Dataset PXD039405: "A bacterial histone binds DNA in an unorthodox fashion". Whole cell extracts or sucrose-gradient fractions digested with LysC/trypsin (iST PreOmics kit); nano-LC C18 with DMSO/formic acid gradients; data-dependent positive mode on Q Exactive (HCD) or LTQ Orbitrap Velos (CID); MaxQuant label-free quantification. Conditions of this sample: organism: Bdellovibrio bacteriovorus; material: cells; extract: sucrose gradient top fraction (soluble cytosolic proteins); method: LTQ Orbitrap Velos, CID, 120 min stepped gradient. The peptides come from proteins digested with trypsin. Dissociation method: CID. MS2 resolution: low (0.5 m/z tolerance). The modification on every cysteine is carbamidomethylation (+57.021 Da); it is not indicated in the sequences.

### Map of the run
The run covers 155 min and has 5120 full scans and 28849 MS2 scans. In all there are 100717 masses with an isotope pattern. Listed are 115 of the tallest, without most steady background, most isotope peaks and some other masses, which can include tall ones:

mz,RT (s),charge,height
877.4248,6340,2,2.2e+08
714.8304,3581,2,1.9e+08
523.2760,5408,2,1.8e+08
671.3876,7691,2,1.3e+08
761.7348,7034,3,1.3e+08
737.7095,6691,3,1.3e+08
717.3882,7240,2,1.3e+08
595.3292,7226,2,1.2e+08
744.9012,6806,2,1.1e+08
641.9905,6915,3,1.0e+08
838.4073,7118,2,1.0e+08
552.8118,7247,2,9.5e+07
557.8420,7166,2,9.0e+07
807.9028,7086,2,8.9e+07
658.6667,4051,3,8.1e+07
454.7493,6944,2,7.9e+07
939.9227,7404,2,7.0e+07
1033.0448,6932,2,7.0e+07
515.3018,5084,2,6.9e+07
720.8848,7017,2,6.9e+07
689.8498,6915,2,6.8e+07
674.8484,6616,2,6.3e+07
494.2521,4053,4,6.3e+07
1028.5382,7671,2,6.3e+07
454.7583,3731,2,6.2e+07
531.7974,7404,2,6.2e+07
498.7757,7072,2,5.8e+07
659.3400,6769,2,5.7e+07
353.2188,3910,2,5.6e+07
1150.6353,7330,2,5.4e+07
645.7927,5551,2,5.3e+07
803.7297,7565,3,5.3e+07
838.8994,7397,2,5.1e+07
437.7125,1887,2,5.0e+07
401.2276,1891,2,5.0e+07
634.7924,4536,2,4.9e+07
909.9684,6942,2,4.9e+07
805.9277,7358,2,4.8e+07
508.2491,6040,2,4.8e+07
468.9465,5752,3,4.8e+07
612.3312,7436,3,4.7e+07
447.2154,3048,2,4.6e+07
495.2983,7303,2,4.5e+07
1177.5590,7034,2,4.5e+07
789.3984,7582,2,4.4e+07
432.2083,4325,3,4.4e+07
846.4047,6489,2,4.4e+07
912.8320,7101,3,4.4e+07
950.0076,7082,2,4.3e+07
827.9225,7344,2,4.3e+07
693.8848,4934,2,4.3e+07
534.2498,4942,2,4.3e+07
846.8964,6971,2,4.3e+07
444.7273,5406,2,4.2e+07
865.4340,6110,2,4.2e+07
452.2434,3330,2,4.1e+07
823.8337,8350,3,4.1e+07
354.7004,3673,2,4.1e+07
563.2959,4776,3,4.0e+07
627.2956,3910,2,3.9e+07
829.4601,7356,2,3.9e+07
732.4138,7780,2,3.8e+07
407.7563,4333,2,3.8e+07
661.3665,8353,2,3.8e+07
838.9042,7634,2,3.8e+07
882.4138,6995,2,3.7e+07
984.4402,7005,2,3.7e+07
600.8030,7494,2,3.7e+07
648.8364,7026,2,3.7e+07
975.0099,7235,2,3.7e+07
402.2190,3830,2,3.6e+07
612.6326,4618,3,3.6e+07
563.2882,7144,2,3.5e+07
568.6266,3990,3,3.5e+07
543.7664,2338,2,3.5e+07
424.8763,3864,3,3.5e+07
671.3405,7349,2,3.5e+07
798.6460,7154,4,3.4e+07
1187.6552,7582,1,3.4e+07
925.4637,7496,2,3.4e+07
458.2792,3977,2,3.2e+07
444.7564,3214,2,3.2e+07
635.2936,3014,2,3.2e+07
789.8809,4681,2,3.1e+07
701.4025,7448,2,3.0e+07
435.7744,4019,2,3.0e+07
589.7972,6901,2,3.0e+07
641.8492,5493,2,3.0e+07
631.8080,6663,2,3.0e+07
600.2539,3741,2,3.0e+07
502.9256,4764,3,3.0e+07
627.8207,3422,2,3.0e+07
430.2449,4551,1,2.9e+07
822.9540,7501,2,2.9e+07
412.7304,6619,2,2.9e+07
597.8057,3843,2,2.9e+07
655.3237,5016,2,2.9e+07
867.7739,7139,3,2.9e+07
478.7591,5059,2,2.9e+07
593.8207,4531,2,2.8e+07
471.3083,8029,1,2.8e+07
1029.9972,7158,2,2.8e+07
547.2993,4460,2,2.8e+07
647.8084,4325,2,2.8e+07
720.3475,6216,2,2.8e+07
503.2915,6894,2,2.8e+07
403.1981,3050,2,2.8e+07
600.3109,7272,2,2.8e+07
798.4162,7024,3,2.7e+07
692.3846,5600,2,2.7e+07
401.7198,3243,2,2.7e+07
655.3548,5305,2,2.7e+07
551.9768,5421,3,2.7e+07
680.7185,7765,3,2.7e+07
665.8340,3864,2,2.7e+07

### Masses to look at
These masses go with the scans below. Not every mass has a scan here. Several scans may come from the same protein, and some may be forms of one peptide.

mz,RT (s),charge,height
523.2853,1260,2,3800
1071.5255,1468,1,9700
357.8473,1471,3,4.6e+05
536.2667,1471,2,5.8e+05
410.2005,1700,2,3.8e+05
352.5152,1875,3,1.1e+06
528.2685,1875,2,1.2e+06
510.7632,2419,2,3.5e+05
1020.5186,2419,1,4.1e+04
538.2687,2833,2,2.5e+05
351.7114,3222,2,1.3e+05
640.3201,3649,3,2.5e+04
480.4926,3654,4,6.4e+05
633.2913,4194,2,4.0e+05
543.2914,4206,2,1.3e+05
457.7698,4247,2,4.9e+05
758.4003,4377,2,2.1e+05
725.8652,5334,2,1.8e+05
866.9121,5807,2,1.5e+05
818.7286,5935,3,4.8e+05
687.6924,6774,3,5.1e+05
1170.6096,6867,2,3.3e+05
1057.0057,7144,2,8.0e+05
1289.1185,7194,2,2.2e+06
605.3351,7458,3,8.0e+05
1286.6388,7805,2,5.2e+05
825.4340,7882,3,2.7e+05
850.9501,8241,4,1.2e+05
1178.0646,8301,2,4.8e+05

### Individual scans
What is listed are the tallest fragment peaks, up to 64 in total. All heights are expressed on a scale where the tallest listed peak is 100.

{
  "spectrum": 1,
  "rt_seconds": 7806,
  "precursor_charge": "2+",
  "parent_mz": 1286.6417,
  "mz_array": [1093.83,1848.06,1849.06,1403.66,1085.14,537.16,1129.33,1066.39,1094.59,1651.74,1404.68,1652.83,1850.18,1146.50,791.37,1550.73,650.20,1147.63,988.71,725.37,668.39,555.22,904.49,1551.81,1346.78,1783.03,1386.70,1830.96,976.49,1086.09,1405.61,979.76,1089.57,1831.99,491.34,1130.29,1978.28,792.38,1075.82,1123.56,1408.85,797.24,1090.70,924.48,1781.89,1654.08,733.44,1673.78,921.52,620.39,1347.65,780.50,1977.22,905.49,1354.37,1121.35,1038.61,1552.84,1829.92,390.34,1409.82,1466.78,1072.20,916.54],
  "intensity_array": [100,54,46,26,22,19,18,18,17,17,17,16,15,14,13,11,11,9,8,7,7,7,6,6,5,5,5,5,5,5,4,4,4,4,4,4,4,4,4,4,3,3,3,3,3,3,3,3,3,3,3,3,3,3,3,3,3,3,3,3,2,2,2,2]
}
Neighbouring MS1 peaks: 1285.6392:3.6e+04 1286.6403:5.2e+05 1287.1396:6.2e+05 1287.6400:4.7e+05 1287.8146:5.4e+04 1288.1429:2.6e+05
Call: DSLAPLQPVTFGSLGNALSNNDADR (prob. 99%)
Protein: Putative hemagglutinin/hemolysin-related protein (Bd0209, Q6MR86)
Fragment matches:
y(21)^2	1093.83
y(18)	1848.06
y(18) isotope	1849.06
y(14)	1403.66
y(22)^2	1129.33
y(16)	1651.74
y(14) isotope	1404.68
y(16) isotope	1652.83
y(11)	1146.50
y(7)	791.37
y(15)	1550.73
y(11) isotope	1147.63
y(19)^2	988.71
b(7)	725.37
y(15) isotope	1551.81
y(13)	1346.78
y(14)-17	1386.70
y(18)-17	1830.96
y(10)	1089.57
y(18)-17 isotope	1831.99
y(7) isotope	792.38
b(14)-18	1408.85
y(10) isotope	1090.70
y(18)^2	924.48
b(18)	1781.89
b(9)	921.52
y(13) isotope	1347.65
y(18)-18	1829.92
b(15)-17	1466.78

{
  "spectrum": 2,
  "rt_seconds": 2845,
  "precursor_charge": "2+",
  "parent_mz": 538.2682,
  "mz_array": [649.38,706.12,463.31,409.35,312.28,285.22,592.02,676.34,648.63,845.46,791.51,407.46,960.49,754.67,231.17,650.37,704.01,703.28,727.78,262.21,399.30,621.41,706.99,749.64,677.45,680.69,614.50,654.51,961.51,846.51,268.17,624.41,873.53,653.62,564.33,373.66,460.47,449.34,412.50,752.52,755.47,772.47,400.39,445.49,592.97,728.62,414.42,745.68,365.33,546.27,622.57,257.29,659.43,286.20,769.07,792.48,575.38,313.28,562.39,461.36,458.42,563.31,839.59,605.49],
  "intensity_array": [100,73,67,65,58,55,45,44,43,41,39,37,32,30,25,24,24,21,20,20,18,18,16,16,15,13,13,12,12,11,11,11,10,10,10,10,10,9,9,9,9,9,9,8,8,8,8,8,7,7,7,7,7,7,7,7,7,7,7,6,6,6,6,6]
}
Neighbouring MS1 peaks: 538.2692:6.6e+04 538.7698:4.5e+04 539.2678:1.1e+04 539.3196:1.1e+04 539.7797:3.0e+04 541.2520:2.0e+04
Call: FHNIHPVDP (prob. 99%)
Protein: Amino acid ABC transporter, periplasmic amino acid-binding (Bd2089, Q6MLC3)
Fragment matches:
b(5)	649.38
y(3)-18	312.28
b(2)	285.22
b(7)	845.46
y(7)	791.51
b(8)	960.49
y(2)	231.17
b(5) isotope	650.37
b(3)	399.30
a(5)	621.41
y(6)	677.45
b(8) isotope	961.51
b(7) isotope	846.51
y(5)	564.33
y(5)-18	546.27
a(2)	257.29
y(6)-18	659.43
y(7) isotope	792.48

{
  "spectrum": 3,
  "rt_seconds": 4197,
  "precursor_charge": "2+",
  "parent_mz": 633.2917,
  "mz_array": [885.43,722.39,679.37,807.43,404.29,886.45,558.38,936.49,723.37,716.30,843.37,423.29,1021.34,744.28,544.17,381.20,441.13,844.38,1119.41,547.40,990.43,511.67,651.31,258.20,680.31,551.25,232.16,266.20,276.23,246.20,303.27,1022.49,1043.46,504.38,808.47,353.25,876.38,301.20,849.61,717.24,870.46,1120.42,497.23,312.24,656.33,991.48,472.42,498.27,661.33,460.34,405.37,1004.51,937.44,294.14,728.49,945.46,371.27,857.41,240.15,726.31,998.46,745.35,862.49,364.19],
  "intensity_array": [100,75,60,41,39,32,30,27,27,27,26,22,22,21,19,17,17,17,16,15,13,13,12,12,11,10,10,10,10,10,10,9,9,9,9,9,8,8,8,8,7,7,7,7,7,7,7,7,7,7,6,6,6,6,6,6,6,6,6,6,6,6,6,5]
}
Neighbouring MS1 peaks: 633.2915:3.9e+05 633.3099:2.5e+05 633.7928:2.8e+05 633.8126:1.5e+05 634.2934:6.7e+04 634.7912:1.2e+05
Call: DGAHYAEVFEK (prob. 99%)
Protein: Amino acid ABC transporter, periplasmic amino acid-binding (Bd2089, Q6MLC3)
Fragment matches:
y(7)	885.43
y(6)	722.39
y(7) isotope	886.45
y(6) isotope	723.37
a(7)	716.30
b(8)	843.37
y(3)	423.29
b(7)	744.28
b(5)	544.17
b(4)	381.20
b(8) isotope	844.38
b(10)	1119.41
y(9)^2	547.40
b(9)	990.43
y(8)^2	511.67
y(5)	651.31
y(2)-18	258.20
y(2)	276.23
y(8)	1022.49
b(10) isotope	1120.42
b(9) isotope	991.48
y(8)-18	1004.51
b(7)-18	726.31
b(7) isotope	745.35

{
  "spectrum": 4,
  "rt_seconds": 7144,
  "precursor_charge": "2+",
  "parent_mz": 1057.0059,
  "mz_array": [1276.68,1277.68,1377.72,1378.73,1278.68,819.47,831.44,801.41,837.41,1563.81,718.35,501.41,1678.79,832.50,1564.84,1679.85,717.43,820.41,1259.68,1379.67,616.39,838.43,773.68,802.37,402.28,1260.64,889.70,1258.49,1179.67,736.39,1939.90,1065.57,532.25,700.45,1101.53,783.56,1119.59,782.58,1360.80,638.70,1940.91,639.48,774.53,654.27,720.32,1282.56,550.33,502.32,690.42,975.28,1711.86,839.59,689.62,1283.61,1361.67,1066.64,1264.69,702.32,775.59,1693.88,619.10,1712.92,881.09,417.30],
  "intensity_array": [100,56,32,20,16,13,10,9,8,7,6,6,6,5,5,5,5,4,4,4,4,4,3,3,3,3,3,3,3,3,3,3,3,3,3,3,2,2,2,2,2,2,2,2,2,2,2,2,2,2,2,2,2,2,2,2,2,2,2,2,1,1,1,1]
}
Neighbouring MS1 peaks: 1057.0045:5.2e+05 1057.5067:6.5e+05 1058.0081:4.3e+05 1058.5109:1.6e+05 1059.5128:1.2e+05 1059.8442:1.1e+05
Call: SFTVDWTPNAYNTDVQVR (prob. 99%)
Protein: Putative hemagglutinin/hemolysin-related protein (Bd0209, Q6MR86)
Fragment matches:
y(11)	1276.68
y(11) isotope	1277.68
y(12)	1377.72
y(12) isotope	1378.73
b(7)-18	819.47
y(7)	831.44
b(7)	837.41
y(13)	1563.81
b(6)-18	718.35
y(4)	501.41
y(14)	1678.79
y(7) isotope	832.50
y(13) isotope	1564.84
y(14) isotope	1679.85
y(6)	717.43
y(11)-17	1259.68
y(5)	616.39
b(7) isotope	838.43
y(3)	402.28
y(11)-17 isotope	1260.64
y(15)^2	889.70
y(10)	1179.67
b(6)	736.39
y(9)	1065.57
b(5)-18	532.25
y(6)-17	700.45
b(10)-18	1101.53
b(10)	1119.59
y(13)^2	782.58
y(12)-17	1360.80
b(11)	1282.56
b(5)	550.33
y(4) isotope	502.32
b(15)	1711.86
b(11) isotope	1283.61
y(12)-17 isotope	1361.67
y(9) isotope	1066.64
b(15) isotope	1712.92
b(4)-18	417.30

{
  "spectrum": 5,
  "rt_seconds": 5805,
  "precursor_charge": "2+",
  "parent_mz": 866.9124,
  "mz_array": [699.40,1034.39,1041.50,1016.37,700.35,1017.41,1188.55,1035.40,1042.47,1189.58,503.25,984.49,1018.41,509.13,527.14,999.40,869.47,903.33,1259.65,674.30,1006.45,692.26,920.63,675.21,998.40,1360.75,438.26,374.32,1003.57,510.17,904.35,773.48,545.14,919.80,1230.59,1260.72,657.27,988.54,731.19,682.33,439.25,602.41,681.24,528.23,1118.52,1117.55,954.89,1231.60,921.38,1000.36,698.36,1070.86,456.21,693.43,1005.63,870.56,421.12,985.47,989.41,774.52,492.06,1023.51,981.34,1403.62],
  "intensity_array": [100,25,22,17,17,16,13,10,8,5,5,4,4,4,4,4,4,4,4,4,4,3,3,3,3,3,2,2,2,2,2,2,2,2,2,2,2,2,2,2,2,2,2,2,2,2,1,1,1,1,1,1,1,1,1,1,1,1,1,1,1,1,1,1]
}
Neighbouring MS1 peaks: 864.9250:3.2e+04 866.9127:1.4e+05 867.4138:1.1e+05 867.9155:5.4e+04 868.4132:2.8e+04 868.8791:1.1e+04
Call: ENETAFGDGIPVEQAR (prob. 99%)
Protein: Putative hemagglutinin/hemolysin-related protein (Bd0209, Q6MR86)
Fragment matches:
y(6)	699.40
b(10)	1034.39
y(10)	1041.50
b(10)-18	1016.37
y(6) isotope	700.35
y(11)	1188.55
b(10) isotope	1035.40
y(10) isotope	1042.47
y(11) isotope	1189.58
y(4)	503.25
y(9)	984.49
b(5)-18	527.14
y(8)	869.47
b(9)-18	903.33
y(12)	1259.65
b(6)-18	674.30
a(10)	1006.45
b(6)	692.26
y(13)	1360.75
y(3)	374.32
b(5)	545.14
b(12)	1230.59
y(12) isotope	1260.72
b(12) isotope	1231.60
b(9)	921.38
b(6) isotope	693.43
y(8) isotope	870.56
y(9) isotope	985.47

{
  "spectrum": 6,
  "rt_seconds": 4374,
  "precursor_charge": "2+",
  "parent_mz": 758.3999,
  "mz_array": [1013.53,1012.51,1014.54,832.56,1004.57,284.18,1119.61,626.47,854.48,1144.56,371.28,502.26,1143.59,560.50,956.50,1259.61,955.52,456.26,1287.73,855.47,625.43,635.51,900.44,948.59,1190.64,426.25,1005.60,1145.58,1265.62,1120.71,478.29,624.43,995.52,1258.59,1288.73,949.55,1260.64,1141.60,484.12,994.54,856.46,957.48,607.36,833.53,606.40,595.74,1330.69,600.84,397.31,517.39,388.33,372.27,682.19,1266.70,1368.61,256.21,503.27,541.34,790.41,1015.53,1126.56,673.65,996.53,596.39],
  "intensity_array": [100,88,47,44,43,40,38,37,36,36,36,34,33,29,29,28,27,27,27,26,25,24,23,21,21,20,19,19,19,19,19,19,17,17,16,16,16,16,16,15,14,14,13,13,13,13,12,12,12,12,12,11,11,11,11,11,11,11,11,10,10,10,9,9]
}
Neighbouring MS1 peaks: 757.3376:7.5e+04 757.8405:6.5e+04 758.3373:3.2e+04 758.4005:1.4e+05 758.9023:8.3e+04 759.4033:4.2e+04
Call: DIPADGDTTIEIKK (prob. 99%)
Protein: Uncharacterized protein (Bd3730, Q6MH33)
Fragment matches:
y(7)	832.56
y(9)	1004.57
y(10)	1119.61
y(3)-17	371.28
y(10)^2	560.50
y(12)	1287.73
y(11)	1190.64
y(9) isotope	1005.60
y(10) isotope	1120.71
y(12) isotope	1288.73
y(7) isotope	833.53
b(4)	397.31
y(4)	517.39
y(3)	388.33
y(3)-17 isotope	372.27
a(6)	541.34

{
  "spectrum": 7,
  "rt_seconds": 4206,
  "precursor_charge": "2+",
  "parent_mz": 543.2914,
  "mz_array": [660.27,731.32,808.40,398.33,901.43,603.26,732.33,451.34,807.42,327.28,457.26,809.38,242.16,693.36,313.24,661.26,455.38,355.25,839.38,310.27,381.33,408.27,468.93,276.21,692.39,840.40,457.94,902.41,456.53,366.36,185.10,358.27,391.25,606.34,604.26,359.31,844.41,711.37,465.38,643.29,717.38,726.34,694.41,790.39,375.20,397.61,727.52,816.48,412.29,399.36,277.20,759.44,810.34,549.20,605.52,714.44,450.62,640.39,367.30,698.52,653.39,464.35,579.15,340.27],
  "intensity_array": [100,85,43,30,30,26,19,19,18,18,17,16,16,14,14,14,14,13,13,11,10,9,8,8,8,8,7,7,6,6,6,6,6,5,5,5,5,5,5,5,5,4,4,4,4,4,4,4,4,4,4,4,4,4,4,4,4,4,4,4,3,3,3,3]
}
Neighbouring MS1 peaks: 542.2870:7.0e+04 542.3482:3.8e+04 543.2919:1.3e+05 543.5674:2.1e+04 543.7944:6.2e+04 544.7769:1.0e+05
Call: ALGLAGPMNNK (prob. 99%)
Protein: Putative hemagglutinin/hemolysin-related protein (Bd0209, Q6MR86)
Fragment matches:
y(6)	660.27
y(7)	731.32
b(9)-17	808.40
y(9)	901.43
y(5)	603.26
y(7) isotope	732.33
y(9)^2	451.34
b(9)-18	807.42
a(4)	327.28
b(9)-17 isotope	809.38
b(3)	242.16
b(8)-18	693.36
y(6) isotope	661.26
b(4)	355.25
b(5)-18	408.27
y(9) isotope	902.41
b(2)	185.10
y(5) isotope	604.26
y(8)	844.41
b(8)	711.37
y(6)-17	643.29
b(8)-18 isotope	694.41
y(3)	375.20

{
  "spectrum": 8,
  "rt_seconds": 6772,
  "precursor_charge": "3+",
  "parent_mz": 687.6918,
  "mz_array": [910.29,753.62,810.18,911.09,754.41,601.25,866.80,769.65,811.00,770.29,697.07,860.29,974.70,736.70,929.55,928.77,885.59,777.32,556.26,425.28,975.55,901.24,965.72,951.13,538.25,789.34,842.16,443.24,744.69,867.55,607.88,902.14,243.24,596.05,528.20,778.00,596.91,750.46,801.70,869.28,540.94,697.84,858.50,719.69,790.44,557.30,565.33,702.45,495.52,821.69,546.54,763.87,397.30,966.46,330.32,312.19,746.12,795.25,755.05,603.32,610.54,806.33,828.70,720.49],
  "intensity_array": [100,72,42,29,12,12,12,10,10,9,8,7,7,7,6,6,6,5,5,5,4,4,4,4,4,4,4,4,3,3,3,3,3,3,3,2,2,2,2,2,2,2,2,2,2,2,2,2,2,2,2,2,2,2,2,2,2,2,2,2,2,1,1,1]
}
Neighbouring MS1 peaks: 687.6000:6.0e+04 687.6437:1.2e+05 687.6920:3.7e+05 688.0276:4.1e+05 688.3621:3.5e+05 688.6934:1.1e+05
Call: IESLIINSSDSLSHYNLR (prob. 99%)
Protein: Putative hemagglutinin/hemolysin-related protein (Bd0209, Q6MR86)
Fragment matches:
y(16)^2	910.29
y(13)^2	753.62
y(14)^2	810.18
y(16)-18^3	601.25
y(15)^2	866.80
y(12)^2	697.07
y(17)^2	974.70
b(5)	556.26
b(4)-18	425.28
b(5)-18	538.25
y(6)	789.34
b(4)	443.24
b(2)	243.24
y(6) isotope	790.44
b(5) isotope	557.30

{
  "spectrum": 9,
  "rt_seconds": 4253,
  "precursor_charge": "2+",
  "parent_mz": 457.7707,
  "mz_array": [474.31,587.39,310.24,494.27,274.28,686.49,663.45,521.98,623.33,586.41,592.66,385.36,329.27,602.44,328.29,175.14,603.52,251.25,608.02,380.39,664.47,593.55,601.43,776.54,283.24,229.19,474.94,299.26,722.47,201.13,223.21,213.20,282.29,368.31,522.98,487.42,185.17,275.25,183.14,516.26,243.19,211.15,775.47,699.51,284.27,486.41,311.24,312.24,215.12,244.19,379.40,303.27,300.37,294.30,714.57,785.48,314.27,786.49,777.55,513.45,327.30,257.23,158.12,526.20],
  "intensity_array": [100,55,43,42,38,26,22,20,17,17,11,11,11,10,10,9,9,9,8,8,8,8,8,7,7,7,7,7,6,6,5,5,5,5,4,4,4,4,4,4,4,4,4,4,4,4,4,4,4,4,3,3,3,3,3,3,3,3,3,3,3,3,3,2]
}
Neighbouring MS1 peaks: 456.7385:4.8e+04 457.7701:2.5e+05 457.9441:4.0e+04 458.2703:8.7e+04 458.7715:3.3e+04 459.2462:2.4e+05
Call: EVVLAEVR (prob. 99%)
Protein: DUF4442 domain-containing protein (Bd3581, Q6MHG4)
Fragment matches:
y(4)	474.31
y(5)	587.39
b(3)-18	310.24
b(5)-18	494.27
y(2)	274.28
y(6)	686.49
b(6)-18	623.33
y(3)-18	385.36
b(3)	328.29
y(1)	175.14
b(2)	229.19
b(7)-18	722.47
a(2)	201.13
b(2)-18	211.15
y(7)	785.48
y(2)-17	257.23
y(1)-17	158.12

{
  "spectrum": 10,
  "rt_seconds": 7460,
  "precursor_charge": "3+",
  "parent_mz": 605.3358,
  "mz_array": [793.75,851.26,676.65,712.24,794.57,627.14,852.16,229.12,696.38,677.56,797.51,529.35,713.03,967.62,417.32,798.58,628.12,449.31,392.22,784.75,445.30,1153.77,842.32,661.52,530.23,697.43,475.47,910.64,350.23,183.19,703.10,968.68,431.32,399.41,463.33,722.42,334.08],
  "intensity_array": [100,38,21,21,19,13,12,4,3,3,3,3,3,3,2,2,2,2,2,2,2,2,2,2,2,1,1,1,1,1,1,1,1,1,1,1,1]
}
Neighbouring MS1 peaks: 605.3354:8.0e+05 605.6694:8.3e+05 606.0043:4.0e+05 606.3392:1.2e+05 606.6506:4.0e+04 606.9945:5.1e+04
Call: IDYAVVWGLTGEHLLK (prob. 99%)
Protein: Amino acid ABC transporter, periplasmic amino acid-binding (Bd2089, Q6MLC3)
Fragment matches:
y(14)^2	793.75
y(15)^2	851.26
y(12)^2	676.65
y(13)^2	712.24
y(11)^2	627.14
b(2)	229.12
y(6)	696.38
y(7)	797.51
y(14)^3	529.35
y(9)	967.62
b(3)	392.22
y(6) isotope	697.43
y(9) isotope	968.68

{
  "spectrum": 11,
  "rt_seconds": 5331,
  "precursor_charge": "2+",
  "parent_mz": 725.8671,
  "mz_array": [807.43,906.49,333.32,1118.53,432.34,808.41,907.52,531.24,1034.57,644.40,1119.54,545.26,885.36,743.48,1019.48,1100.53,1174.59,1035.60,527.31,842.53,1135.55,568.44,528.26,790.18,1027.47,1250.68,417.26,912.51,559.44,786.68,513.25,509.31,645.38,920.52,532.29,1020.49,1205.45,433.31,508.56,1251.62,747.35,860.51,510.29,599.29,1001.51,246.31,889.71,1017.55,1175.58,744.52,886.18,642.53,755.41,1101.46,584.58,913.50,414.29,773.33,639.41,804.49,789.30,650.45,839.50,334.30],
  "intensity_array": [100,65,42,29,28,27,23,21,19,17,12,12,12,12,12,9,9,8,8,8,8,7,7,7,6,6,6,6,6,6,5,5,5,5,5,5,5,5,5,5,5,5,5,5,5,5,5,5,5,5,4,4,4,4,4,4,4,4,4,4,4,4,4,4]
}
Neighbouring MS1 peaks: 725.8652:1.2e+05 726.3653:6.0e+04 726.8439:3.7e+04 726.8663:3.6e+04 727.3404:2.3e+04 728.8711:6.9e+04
Call: LSDTQVEM(+15.99)VVSAR (prob. 99%)
Protein: DUF4442 domain-containing protein (Bd3581, Q6MHG4)
Fragment matches:
y(7)	807.43
y(8)	906.49
y(3)	333.32
b(10)	1118.53
y(4)	432.34
y(7) isotope	808.41
y(8) isotope	907.52
y(5)	531.24
y(9)	1034.57
b(6)	644.40
b(10) isotope	1119.54
b(5)	545.26
b(9)	1019.48
b(10)-18	1100.53
y(9) isotope	1035.60
b(5)-18	527.31
y(10)	1135.55
y(10)^2	568.44
y(11)	1250.68
b(4)	417.26
y(5)-18	513.25
b(6) isotope	645.38
b(8)	920.52
y(5) isotope	532.29
b(9) isotope	1020.49
b(11)	1205.45
y(4) isotope	433.31
y(11) isotope	1251.62
b(9)-18	1001.51
y(2)	246.31
y(9)-17	1017.55
b(7)-18	755.41
y(4)-18	414.29
b(7)	773.33

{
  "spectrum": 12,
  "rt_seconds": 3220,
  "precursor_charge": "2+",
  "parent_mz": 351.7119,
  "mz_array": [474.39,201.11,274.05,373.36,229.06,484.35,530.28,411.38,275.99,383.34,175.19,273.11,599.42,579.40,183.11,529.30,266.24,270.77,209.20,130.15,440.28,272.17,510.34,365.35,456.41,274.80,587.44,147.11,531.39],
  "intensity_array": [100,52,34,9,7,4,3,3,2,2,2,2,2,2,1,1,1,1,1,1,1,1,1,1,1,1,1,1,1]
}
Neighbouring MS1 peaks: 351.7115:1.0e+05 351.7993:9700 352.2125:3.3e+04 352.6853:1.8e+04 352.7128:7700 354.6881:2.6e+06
Call: NGGLITK (prob. 65%)
Protein: Glutathione hydrolase proenzyme (ggt, P18956, Escherichia coli), if the peptide is right
Fragment matches:
y(4)	474.39
a(3)	201.11
b(3)	229.06

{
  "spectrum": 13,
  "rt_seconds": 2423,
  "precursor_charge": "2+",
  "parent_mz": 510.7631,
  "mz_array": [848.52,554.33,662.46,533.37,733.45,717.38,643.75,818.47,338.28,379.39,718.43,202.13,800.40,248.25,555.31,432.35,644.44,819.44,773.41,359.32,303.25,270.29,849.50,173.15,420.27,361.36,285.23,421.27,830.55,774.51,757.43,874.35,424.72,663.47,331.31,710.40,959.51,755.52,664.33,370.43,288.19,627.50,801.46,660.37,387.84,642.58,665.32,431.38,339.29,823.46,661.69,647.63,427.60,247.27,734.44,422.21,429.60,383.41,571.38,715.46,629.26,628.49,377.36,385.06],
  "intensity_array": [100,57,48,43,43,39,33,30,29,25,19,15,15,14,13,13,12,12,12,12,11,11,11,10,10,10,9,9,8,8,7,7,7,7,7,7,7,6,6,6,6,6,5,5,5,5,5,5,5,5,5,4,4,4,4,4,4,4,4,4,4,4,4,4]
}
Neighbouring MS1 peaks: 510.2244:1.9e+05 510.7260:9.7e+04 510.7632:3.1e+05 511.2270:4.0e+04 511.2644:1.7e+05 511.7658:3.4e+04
Call: ATDAETAITK (prob. 99%)
Protein: Putative hemagglutinin/hemolysin-related protein (Bd0209, Q6MR86)
Fragment matches:
y(8)	848.52
y(6)	662.46
y(5)	533.37
y(7)	733.45
y(2)	248.25
y(4)	432.35
y(6)-18	644.44
b(8)	773.41
b(4)	359.32
b(3)-18	270.29
y(8) isotope	849.50
b(2)	173.15
y(3)	361.36
y(8)-18	830.55
b(9)	874.35
y(6) isotope	663.47
a(4)	331.31
b(8)-18	755.52
b(3)	288.19
b(7)	660.37
y(7) isotope	734.44
b(6)-18	571.38
y(7)-18	715.46

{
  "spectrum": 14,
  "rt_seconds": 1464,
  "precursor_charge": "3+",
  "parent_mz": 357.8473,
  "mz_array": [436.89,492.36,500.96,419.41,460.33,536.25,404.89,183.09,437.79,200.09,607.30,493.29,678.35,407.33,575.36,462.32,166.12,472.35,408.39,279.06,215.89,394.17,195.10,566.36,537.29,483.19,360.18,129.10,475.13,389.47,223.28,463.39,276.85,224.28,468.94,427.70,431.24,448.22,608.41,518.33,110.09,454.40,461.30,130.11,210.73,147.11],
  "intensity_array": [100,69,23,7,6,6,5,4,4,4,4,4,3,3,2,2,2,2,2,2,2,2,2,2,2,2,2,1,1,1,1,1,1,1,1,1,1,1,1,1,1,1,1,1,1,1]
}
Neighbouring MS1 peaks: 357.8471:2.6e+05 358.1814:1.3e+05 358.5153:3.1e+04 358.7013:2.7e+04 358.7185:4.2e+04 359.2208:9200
Call: AQGHAAEM(+15.99)LK (prob. 99%)
Protein: thioredoxin-dependent peroxiredoxin (bcp, Q6MM40)
Fragment matches:
y(8)^2	436.89
y(9)^2	500.96
b(2)-17	183.09
b(2)	200.09
y(5)	607.30
y(6)	678.35
y(3)	407.33
y(5) isotope	608.41

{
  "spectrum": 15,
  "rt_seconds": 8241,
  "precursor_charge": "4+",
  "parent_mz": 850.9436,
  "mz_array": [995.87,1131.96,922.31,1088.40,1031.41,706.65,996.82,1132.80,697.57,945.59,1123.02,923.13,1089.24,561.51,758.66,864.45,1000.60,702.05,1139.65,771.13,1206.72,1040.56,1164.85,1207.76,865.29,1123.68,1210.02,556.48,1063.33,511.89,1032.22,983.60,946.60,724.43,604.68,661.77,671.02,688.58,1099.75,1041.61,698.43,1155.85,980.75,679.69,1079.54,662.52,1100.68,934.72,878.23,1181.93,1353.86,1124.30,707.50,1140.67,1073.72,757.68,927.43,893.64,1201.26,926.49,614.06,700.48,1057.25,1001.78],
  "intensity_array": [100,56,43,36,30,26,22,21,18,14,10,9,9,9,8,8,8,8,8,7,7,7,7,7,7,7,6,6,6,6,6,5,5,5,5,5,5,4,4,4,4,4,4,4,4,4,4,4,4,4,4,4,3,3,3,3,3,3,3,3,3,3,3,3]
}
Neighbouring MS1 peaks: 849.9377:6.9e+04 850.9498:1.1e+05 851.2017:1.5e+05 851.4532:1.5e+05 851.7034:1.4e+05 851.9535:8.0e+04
Call: LTDSHGLTGTGVSNAFDVILDTIKPVITAGEMK (prob. 99%)
Protein: Putative hemagglutinin/hemolysin-related protein (Bd0209, Q6MR86)
Fragment matches:
y(18)^2 or y(29)^3	995.87
y(21)^2	1131.96
y(17)^2	922.31
y(20)^2	1088.40
y(19)^2	1031.41
b(15)^2	706.65
b(15)-18^2	697.57
y(9)	945.59
y(21)-18^2 or y(21)-17^2	1123.02
b(12)-18^2	561.51
y(14)^2	758.66
b(12)	1139.65
b(11)	1040.56
b(10)	983.60
y(9) isotope	946.60
b(7)	724.43
b(11) isotope	1041.61
b(12) isotope	1140.67
y(10)	1073.72

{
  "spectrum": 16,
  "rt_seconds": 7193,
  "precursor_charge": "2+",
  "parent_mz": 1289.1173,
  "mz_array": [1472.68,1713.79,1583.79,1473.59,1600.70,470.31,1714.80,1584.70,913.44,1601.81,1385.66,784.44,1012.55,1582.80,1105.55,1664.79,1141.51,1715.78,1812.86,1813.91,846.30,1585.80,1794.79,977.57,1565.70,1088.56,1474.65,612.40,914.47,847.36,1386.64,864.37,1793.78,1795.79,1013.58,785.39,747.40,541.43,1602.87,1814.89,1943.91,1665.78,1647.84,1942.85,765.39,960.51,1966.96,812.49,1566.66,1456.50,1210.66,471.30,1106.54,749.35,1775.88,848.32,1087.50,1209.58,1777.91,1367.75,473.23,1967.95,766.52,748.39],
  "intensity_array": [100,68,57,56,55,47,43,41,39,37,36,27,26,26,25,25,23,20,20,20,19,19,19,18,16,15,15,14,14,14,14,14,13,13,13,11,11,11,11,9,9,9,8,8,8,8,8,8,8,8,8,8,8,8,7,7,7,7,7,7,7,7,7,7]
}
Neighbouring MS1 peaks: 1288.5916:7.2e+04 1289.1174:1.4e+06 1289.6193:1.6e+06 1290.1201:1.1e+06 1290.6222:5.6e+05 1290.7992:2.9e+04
Call: TQNEYEVIQSEDEVEGDAAPLLK (prob. 99%)
Protein: Uncharacterized protein (Bd3730, Q6MH33)
Fragment matches:
y(14)	1472.68
y(16)	1713.79
y(14) isotope	1473.59
y(15)	1600.70
y(4)	470.31
y(16) isotope	1714.80
y(9)	913.44
y(15) isotope	1601.81
y(13)	1385.66
y(8)	784.44
y(10)	1012.55
y(15)-18	1582.80
b(9)	1105.55
b(14)	1664.79
y(11)	1141.51
y(17)	1812.86
y(17) isotope	1813.91
b(7)-18	846.30
y(17)-18	1794.79
b(8)	977.57
b(13)	1565.70
b(9)-17	1088.56
y(6)	612.40
y(9) isotope	914.47
y(13) isotope	1386.64
b(7)	864.37
b(15)	1793.78
y(17)-18 isotope	1795.79
y(10) isotope	1013.58
y(8) isotope	785.39
b(6)-18	747.40
y(5)	541.43
b(14) isotope	1665.78
b(6)	765.39
b(8)-17	960.51
b(13) isotope	1566.66
y(4) isotope	471.30
b(9) isotope	1106.54
b(15)-18	1775.88
b(9)-18	1087.50
y(13)-18	1367.75
b(4)	473.23

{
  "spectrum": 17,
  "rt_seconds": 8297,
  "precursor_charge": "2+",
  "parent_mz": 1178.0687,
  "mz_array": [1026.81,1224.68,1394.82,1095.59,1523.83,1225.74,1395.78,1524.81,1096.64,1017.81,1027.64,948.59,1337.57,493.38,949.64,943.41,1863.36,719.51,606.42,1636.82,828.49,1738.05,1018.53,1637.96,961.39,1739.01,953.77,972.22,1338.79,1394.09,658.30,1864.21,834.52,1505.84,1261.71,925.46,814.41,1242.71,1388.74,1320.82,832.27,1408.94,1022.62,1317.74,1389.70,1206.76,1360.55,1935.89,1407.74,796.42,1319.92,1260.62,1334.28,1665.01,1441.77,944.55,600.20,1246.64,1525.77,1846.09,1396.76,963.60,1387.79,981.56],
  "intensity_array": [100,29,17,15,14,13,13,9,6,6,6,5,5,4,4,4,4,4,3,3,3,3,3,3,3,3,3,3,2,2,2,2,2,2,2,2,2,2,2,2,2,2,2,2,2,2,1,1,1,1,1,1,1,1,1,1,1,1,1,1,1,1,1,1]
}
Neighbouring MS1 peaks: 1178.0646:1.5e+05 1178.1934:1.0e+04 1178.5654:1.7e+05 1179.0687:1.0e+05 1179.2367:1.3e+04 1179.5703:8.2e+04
Call: DSTPGCTIEGIEFNDLLAQFK (prob. 99%)
Protein: thioredoxin-dependent peroxiredoxin (bcp, Q6MM40)
Fragment matches:
y(18)^2	1026.81
y(10)	1224.68
y(12)	1394.82
y(9)	1095.59
y(13)	1523.83
y(10) isotope	1225.74
y(12) isotope	1395.78
y(13) isotope	1524.81
y(9) isotope	1096.64
y(8)	948.59
y(4)	493.38
b(9)-18	943.41
y(6)	719.51
y(5)	606.42
y(15)	1738.05
b(10)	1018.53
b(9)	961.39
y(15) isotope	1739.01
y(7)	834.52
y(13)-18	1505.84
b(8)-18	814.41
b(12)-18	1242.71
b(12)	1260.62
b(9)-18 isotope	944.55

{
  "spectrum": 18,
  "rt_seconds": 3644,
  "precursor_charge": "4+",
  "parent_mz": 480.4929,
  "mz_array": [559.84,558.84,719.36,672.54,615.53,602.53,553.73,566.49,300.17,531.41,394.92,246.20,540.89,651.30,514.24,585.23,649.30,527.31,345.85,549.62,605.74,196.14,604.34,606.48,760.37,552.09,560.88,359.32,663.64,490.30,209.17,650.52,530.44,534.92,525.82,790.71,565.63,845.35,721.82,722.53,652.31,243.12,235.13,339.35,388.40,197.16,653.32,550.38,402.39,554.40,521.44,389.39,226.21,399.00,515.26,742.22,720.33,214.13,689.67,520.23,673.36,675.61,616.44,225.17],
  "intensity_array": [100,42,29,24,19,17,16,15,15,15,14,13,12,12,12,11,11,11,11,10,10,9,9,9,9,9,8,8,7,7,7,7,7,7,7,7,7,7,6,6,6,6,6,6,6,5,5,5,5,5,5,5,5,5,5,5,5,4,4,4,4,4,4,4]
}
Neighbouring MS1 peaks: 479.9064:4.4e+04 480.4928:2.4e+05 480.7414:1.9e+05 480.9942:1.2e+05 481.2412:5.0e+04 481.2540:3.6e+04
Call: EIADM(+15.99)NIVSEGEQKALR (prob. 85%)
Protein: Phosphoribosylaminoimidazole-succinocarboxamide synthase (purC, A0A150WNG0)
Fragment matches:
b(10)^2 or y(15)^3	559.84
y(10)^2	558.84
y(12)^2	672.54
y(5) or y(11)^2	615.53
y(11)-18^2	606.48
y(3)	359.32
b(2)	243.12
b(2)-18	225.17

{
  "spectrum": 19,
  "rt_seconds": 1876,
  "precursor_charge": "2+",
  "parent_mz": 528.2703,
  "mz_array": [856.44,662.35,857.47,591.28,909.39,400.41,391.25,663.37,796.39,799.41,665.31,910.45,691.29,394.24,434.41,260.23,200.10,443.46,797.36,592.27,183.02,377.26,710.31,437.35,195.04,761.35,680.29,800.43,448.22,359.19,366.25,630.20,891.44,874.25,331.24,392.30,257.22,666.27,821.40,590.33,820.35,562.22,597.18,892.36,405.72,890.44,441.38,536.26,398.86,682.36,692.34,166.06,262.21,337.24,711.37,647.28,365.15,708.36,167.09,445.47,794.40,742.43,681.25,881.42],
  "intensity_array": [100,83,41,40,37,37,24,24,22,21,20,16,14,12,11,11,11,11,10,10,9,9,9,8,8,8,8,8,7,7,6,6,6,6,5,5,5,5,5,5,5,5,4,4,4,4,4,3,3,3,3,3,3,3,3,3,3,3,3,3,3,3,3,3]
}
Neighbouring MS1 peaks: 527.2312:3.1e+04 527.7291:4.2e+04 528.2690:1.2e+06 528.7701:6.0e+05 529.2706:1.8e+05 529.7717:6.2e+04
Compared with scan 14, this peptide measures about 15.99 Da lighter. Recurring here: scan 14's b(2). Moved by the same mass: that scan's y(3) to 391.25, y(5) to 591.28, y(6) to 662.35.
Call: AQGHAAEMLK (prob. 99%)
Protein: thioredoxin-dependent peroxiredoxin (bcp, Q6MM40)
Fragment matches:
y(8)	856.44
y(6)	662.35
y(8) isotope	857.47
y(5)	591.28
b(9)	909.39
y(7)^2	400.41
y(3)	391.25
y(6) isotope	663.37
b(8)	796.39
y(7)	799.41
b(7)	665.31
b(9) isotope	910.45
b(4)	394.24
y(2)	260.23
b(2)	200.10
b(8) isotope	797.36
y(5) isotope	592.27
b(2)-17	183.02
b(4)-17	377.26
y(7) isotope	800.43
b(5)-17	448.22
a(4)	366.25
b(9)-18	891.44
y(3) isotope	392.30
b(3)	257.22
b(7) isotope	666.27
b(6)	536.26
b(7)-18	647.28
a(9)	881.42

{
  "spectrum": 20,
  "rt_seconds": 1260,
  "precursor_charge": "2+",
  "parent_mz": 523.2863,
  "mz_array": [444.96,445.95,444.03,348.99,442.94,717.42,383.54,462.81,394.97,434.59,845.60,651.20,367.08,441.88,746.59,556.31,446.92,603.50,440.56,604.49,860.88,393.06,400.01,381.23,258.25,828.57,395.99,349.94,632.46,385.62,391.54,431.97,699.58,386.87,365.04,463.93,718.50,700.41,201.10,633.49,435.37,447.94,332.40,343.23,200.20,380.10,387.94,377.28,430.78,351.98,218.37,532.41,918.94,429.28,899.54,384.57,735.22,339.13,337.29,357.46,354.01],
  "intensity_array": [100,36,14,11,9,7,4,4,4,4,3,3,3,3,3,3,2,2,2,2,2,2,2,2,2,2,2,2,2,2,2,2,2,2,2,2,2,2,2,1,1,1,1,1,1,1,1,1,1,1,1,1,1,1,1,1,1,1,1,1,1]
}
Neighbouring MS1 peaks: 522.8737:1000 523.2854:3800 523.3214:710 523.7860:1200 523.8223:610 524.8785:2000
Call: not identified

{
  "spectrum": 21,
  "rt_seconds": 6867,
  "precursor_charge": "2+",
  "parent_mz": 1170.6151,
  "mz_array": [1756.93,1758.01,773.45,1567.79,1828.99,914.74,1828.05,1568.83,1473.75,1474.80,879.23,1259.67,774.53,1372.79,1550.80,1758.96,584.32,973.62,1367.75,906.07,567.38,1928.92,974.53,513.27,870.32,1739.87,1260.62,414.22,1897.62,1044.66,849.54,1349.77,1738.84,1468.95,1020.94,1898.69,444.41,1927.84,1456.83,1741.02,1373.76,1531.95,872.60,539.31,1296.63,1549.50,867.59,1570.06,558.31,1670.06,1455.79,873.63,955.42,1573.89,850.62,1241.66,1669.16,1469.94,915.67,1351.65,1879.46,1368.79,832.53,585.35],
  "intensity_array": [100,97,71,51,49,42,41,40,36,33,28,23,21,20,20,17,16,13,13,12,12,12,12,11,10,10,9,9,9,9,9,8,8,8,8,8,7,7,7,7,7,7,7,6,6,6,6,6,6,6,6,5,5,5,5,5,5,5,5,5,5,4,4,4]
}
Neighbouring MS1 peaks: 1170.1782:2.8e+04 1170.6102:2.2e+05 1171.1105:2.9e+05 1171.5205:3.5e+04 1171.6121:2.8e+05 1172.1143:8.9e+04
Call: DNAIVAPSVTLNTATVTNNPEAK (prob. 99%)
Protein: Putative hemagglutinin/hemolysin-related protein (Bd0209, Q6MR86)
Fragment matches:
y(17)	1756.93
y(17) isotope	1758.01
y(7)	773.45
b(16)	1567.79
y(18) isotope	1828.99
y(18)^2	914.74
y(18)	1828.05
b(16) isotope	1568.83
y(14)	1473.75
y(14) isotope	1474.80
y(17)^2	879.23
y(12)	1259.67
y(7) isotope	774.53
y(13)	1372.79
b(16)-17	1550.80
b(6)	584.32
y(9)	973.62
b(14)	1367.75
b(6)-17	567.38
b(5)	513.27
y(17)-17	1739.87
y(12) isotope	1260.62
b(4)	414.22
y(10)	1044.66
b(9)-18	849.54
b(14)-18	1349.77
y(17)-18	1738.84
b(15)	1468.95
y(4)	444.41
y(14)-17	1456.83
y(17)-17 isotope	1741.02
y(13) isotope	1373.76
y(8)	872.60
b(13)	1296.63
b(9)	867.59
y(5)	558.31
y(14)-18	1455.79
y(9)-18	955.42
b(9)-18 isotope	850.62
y(12)-18	1241.66
b(15) isotope	1469.94
b(14) isotope	1368.79
b(6) isotope	585.35

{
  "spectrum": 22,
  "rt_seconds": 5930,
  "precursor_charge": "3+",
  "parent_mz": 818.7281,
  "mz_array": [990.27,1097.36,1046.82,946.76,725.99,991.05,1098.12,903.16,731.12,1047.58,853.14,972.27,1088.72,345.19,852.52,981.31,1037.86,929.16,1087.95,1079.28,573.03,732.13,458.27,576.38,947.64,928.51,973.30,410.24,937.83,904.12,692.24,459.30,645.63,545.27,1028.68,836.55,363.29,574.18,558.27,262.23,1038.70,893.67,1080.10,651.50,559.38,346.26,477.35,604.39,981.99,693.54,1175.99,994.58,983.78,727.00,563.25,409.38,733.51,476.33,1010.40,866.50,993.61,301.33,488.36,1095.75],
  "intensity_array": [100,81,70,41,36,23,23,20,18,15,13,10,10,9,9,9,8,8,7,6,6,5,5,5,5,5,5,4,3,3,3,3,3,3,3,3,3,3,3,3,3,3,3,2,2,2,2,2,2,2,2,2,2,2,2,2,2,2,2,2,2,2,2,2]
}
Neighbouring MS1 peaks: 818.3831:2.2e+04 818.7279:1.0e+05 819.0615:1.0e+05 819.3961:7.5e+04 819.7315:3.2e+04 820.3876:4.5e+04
Call: NFTLSSTDGAGNTTNHNAYSLIR (prob. 99%)
Protein: Putative hemagglutinin/hemolysin-related protein (Bd0209, Q6MR86)
Fragment matches:
y(19)^2	990.27
y(21)^2	1097.36
y(20)^2	1046.82
y(18)^2	946.76
y(17)^2	903.16
y(13)^2	731.12
b(3)-18	345.19
y(16)^2	852.52
y(19)-18^2 or y(19)-17^2	981.31
y(20)-18^2 or y(20)-17^2	1037.86
b(4)-18	458.27
b(5)-18	545.27
y(7)	836.55
b(3)	363.29
b(2)	262.23
y(5)	651.50
b(10)	994.58
b(5)	563.25
b(4)	476.33
y(4)	488.36

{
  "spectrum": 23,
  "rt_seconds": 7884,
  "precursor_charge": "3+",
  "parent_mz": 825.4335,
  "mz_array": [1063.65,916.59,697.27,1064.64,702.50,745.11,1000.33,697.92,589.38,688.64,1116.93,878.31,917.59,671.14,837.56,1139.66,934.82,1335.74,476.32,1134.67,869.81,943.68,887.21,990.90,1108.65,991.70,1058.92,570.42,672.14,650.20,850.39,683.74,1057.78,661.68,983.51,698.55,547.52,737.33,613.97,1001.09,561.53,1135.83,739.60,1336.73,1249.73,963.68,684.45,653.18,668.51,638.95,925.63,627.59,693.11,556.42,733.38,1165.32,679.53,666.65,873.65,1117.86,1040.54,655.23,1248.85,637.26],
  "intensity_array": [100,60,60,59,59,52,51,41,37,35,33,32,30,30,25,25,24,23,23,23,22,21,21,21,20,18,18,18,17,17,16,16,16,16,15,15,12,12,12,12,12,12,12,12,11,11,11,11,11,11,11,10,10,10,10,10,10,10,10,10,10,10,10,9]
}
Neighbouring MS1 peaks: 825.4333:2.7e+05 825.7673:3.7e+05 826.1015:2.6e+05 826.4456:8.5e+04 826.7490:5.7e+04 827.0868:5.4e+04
Relative to scan 15, the neutral mass is about 926.47 Da lighter. The peaks in common include that scan's b(10), b(11) and b(12). Shifted by that mass, divided by the ion's charge: that scan's y(21)^2 to 668.51 (y(12)^2 here).
Call: LTDSHGLTGTGVSNAFDVILDTIK (prob. 99%)
Protein: Putative hemagglutinin/hemolysin-related protein (Bd0209, Q6MR86)
Fragment matches:
y(9)	1063.65
y(8)	916.59
y(9) isotope	1064.64
y(6)	702.50
b(20)^2	1000.33
y(5)	589.38
y(8) isotope	917.59
b(14)^2	671.14
b(17)^2	837.56
b(12)	1139.66
y(12)	1335.74
y(4)	476.32
y(10)	1134.67
b(19)^2	943.68
b(18)^2	887.21
b(12)^2	570.42
b(21)^2	1057.78
b(10)	983.51
b(13)^2	613.97
y(10) isotope	1135.83
y(12) isotope	1336.73
y(6)-18	684.45
y(12)^2	668.51
b(11)	1040.54
y(11)	1248.85

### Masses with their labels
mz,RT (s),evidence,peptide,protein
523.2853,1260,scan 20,unlabelled,-
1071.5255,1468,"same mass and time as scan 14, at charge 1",AQGHAAEM(+15.99)LK,bcp
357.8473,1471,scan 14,AQGHAAEM(+15.99)LK,bcp
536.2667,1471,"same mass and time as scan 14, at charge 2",AQGHAAEM(+15.99)LK,bcp
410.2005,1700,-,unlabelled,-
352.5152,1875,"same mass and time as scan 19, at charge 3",AQGHAAEMLK,bcp
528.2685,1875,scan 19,AQGHAAEMLK,bcp
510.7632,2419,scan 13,ATDAETAITK,Putative hemagglutinin/hemolysin-related protein (Q6MR86)
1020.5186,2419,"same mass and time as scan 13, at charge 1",ATDAETAITK,Putative hemagglutinin/hemolysin-related protein (Q6MR86)
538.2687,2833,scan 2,FHNIHPVDP,"Amino acid ABC transporter, periplasmic amino acid-binding (Q6MLC3)"
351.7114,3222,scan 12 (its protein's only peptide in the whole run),NGGLITK (uncertain),"ggt, if the peptide is right (rests on one peptide)"
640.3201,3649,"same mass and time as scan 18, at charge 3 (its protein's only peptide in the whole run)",EIADM(+15.99)NIVSEGEQKALR,purC (rests on one peptide)
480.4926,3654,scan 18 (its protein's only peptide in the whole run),EIADM(+15.99)NIVSEGEQKALR,purC (rests on one peptide)
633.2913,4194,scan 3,DGAHYAEVFEK,"Amino acid ABC transporter, periplasmic amino acid-binding (Q6MLC3)"
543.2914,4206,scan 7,ALGLAGPMNNK,Putative hemagglutinin/hemolysin-related protein (Q6MR86)
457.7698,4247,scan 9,EVVLAEVR,DUF4442 domain-containing protein (Q6MHG4)
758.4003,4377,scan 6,DIPADGDTTIEIKK,Uncharacterized protein (Q6MH33)
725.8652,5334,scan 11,LSDTQVEM(+15.99)VVSAR,DUF4442 domain-containing protein (Q6MHG4)
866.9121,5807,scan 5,ENETAFGDGIPVEQAR,Putative hemagglutinin/hemolysin-related protein (Q6MR86)
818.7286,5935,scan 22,NFTLSSTDGAGNTTNHNAYSLIR,Putative hemagglutinin/hemolysin-related protein (Q6MR86)
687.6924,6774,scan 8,IESLIINSSDSLSHYNLR,Putative hemagglutinin/hemolysin-related protein (Q6MR86)
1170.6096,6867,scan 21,DNAIVAPSVTLNTATVTNNPEAK,Putative hemagglutinin/hemolysin-related protein (Q6MR86)
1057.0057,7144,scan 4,SFTVDWTPNAYNTDVQVR,Putative hemagglutinin/hemolysin-related protein (Q6MR86)
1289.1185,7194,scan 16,TQNEYEVIQSEDEVEGDAAPLLK,Uncharacterized protein (Q6MH33)
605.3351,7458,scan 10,IDYAVVWGLTGEHLLK,"Amino acid ABC transporter, periplasmic amino acid-binding (Q6MLC3)"
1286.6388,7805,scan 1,DSLAPLQPVTFGSLGNALSNNDADR,Putative hemagglutinin/hemolysin-related protein (Q6MR86)
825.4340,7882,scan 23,LTDSHGLTGTGVSNAFDVILDTIK,Putative hemagglutinin/hemolysin-related protein (Q6MR86)
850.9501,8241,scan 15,LTDSHGLTGTGVSNAFDVILDTIKPVITAGEMK,Putative hemagglutinin/hemolysin-related protein (Q6MR86)
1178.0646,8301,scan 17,DSTPGCTIEGIEFNDLLAQFK,bcp

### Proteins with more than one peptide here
- Scans 1, 4, 5, 7, 8, 13, 15, 21, 22 and 23: 10 peptides of Putative hemagglutinin/hemolysin-related protein (Bd0209, Q6MR86). These scans cover residues 43-60, 229-253, 401-446, 578-606, 609-641, 662-671 and 945-960 of its 1617 residues.
- Scans 2, 3 and 10: 3 peptides of Amino acid ABC transporter, periplasmic amino acid-binding (Bd2089, Q6MLC3). These scans cover residues 176-191, 221-231 and 249-257 of its 257 residues.
- Scans 6 and 16: 2 peptides of Uncharacterized protein (Bd3730, Q6MH33). These scans cover residues 46-59 and 63-85 of its 143 residues.
- Scans 9 and 11: 2 peptides of DUF4442 domain-containing protein (Bd3581, Q6MHG4). These scans cover residues 84-96 and 163-170 of its 211 residues.
- Scans 14, 17 and 19: 2 peptides of thioredoxin-dependent peroxiredoxin (bcp, Q6MM40). These scans cover residues 42-62 and 142-151 of its 156 residues.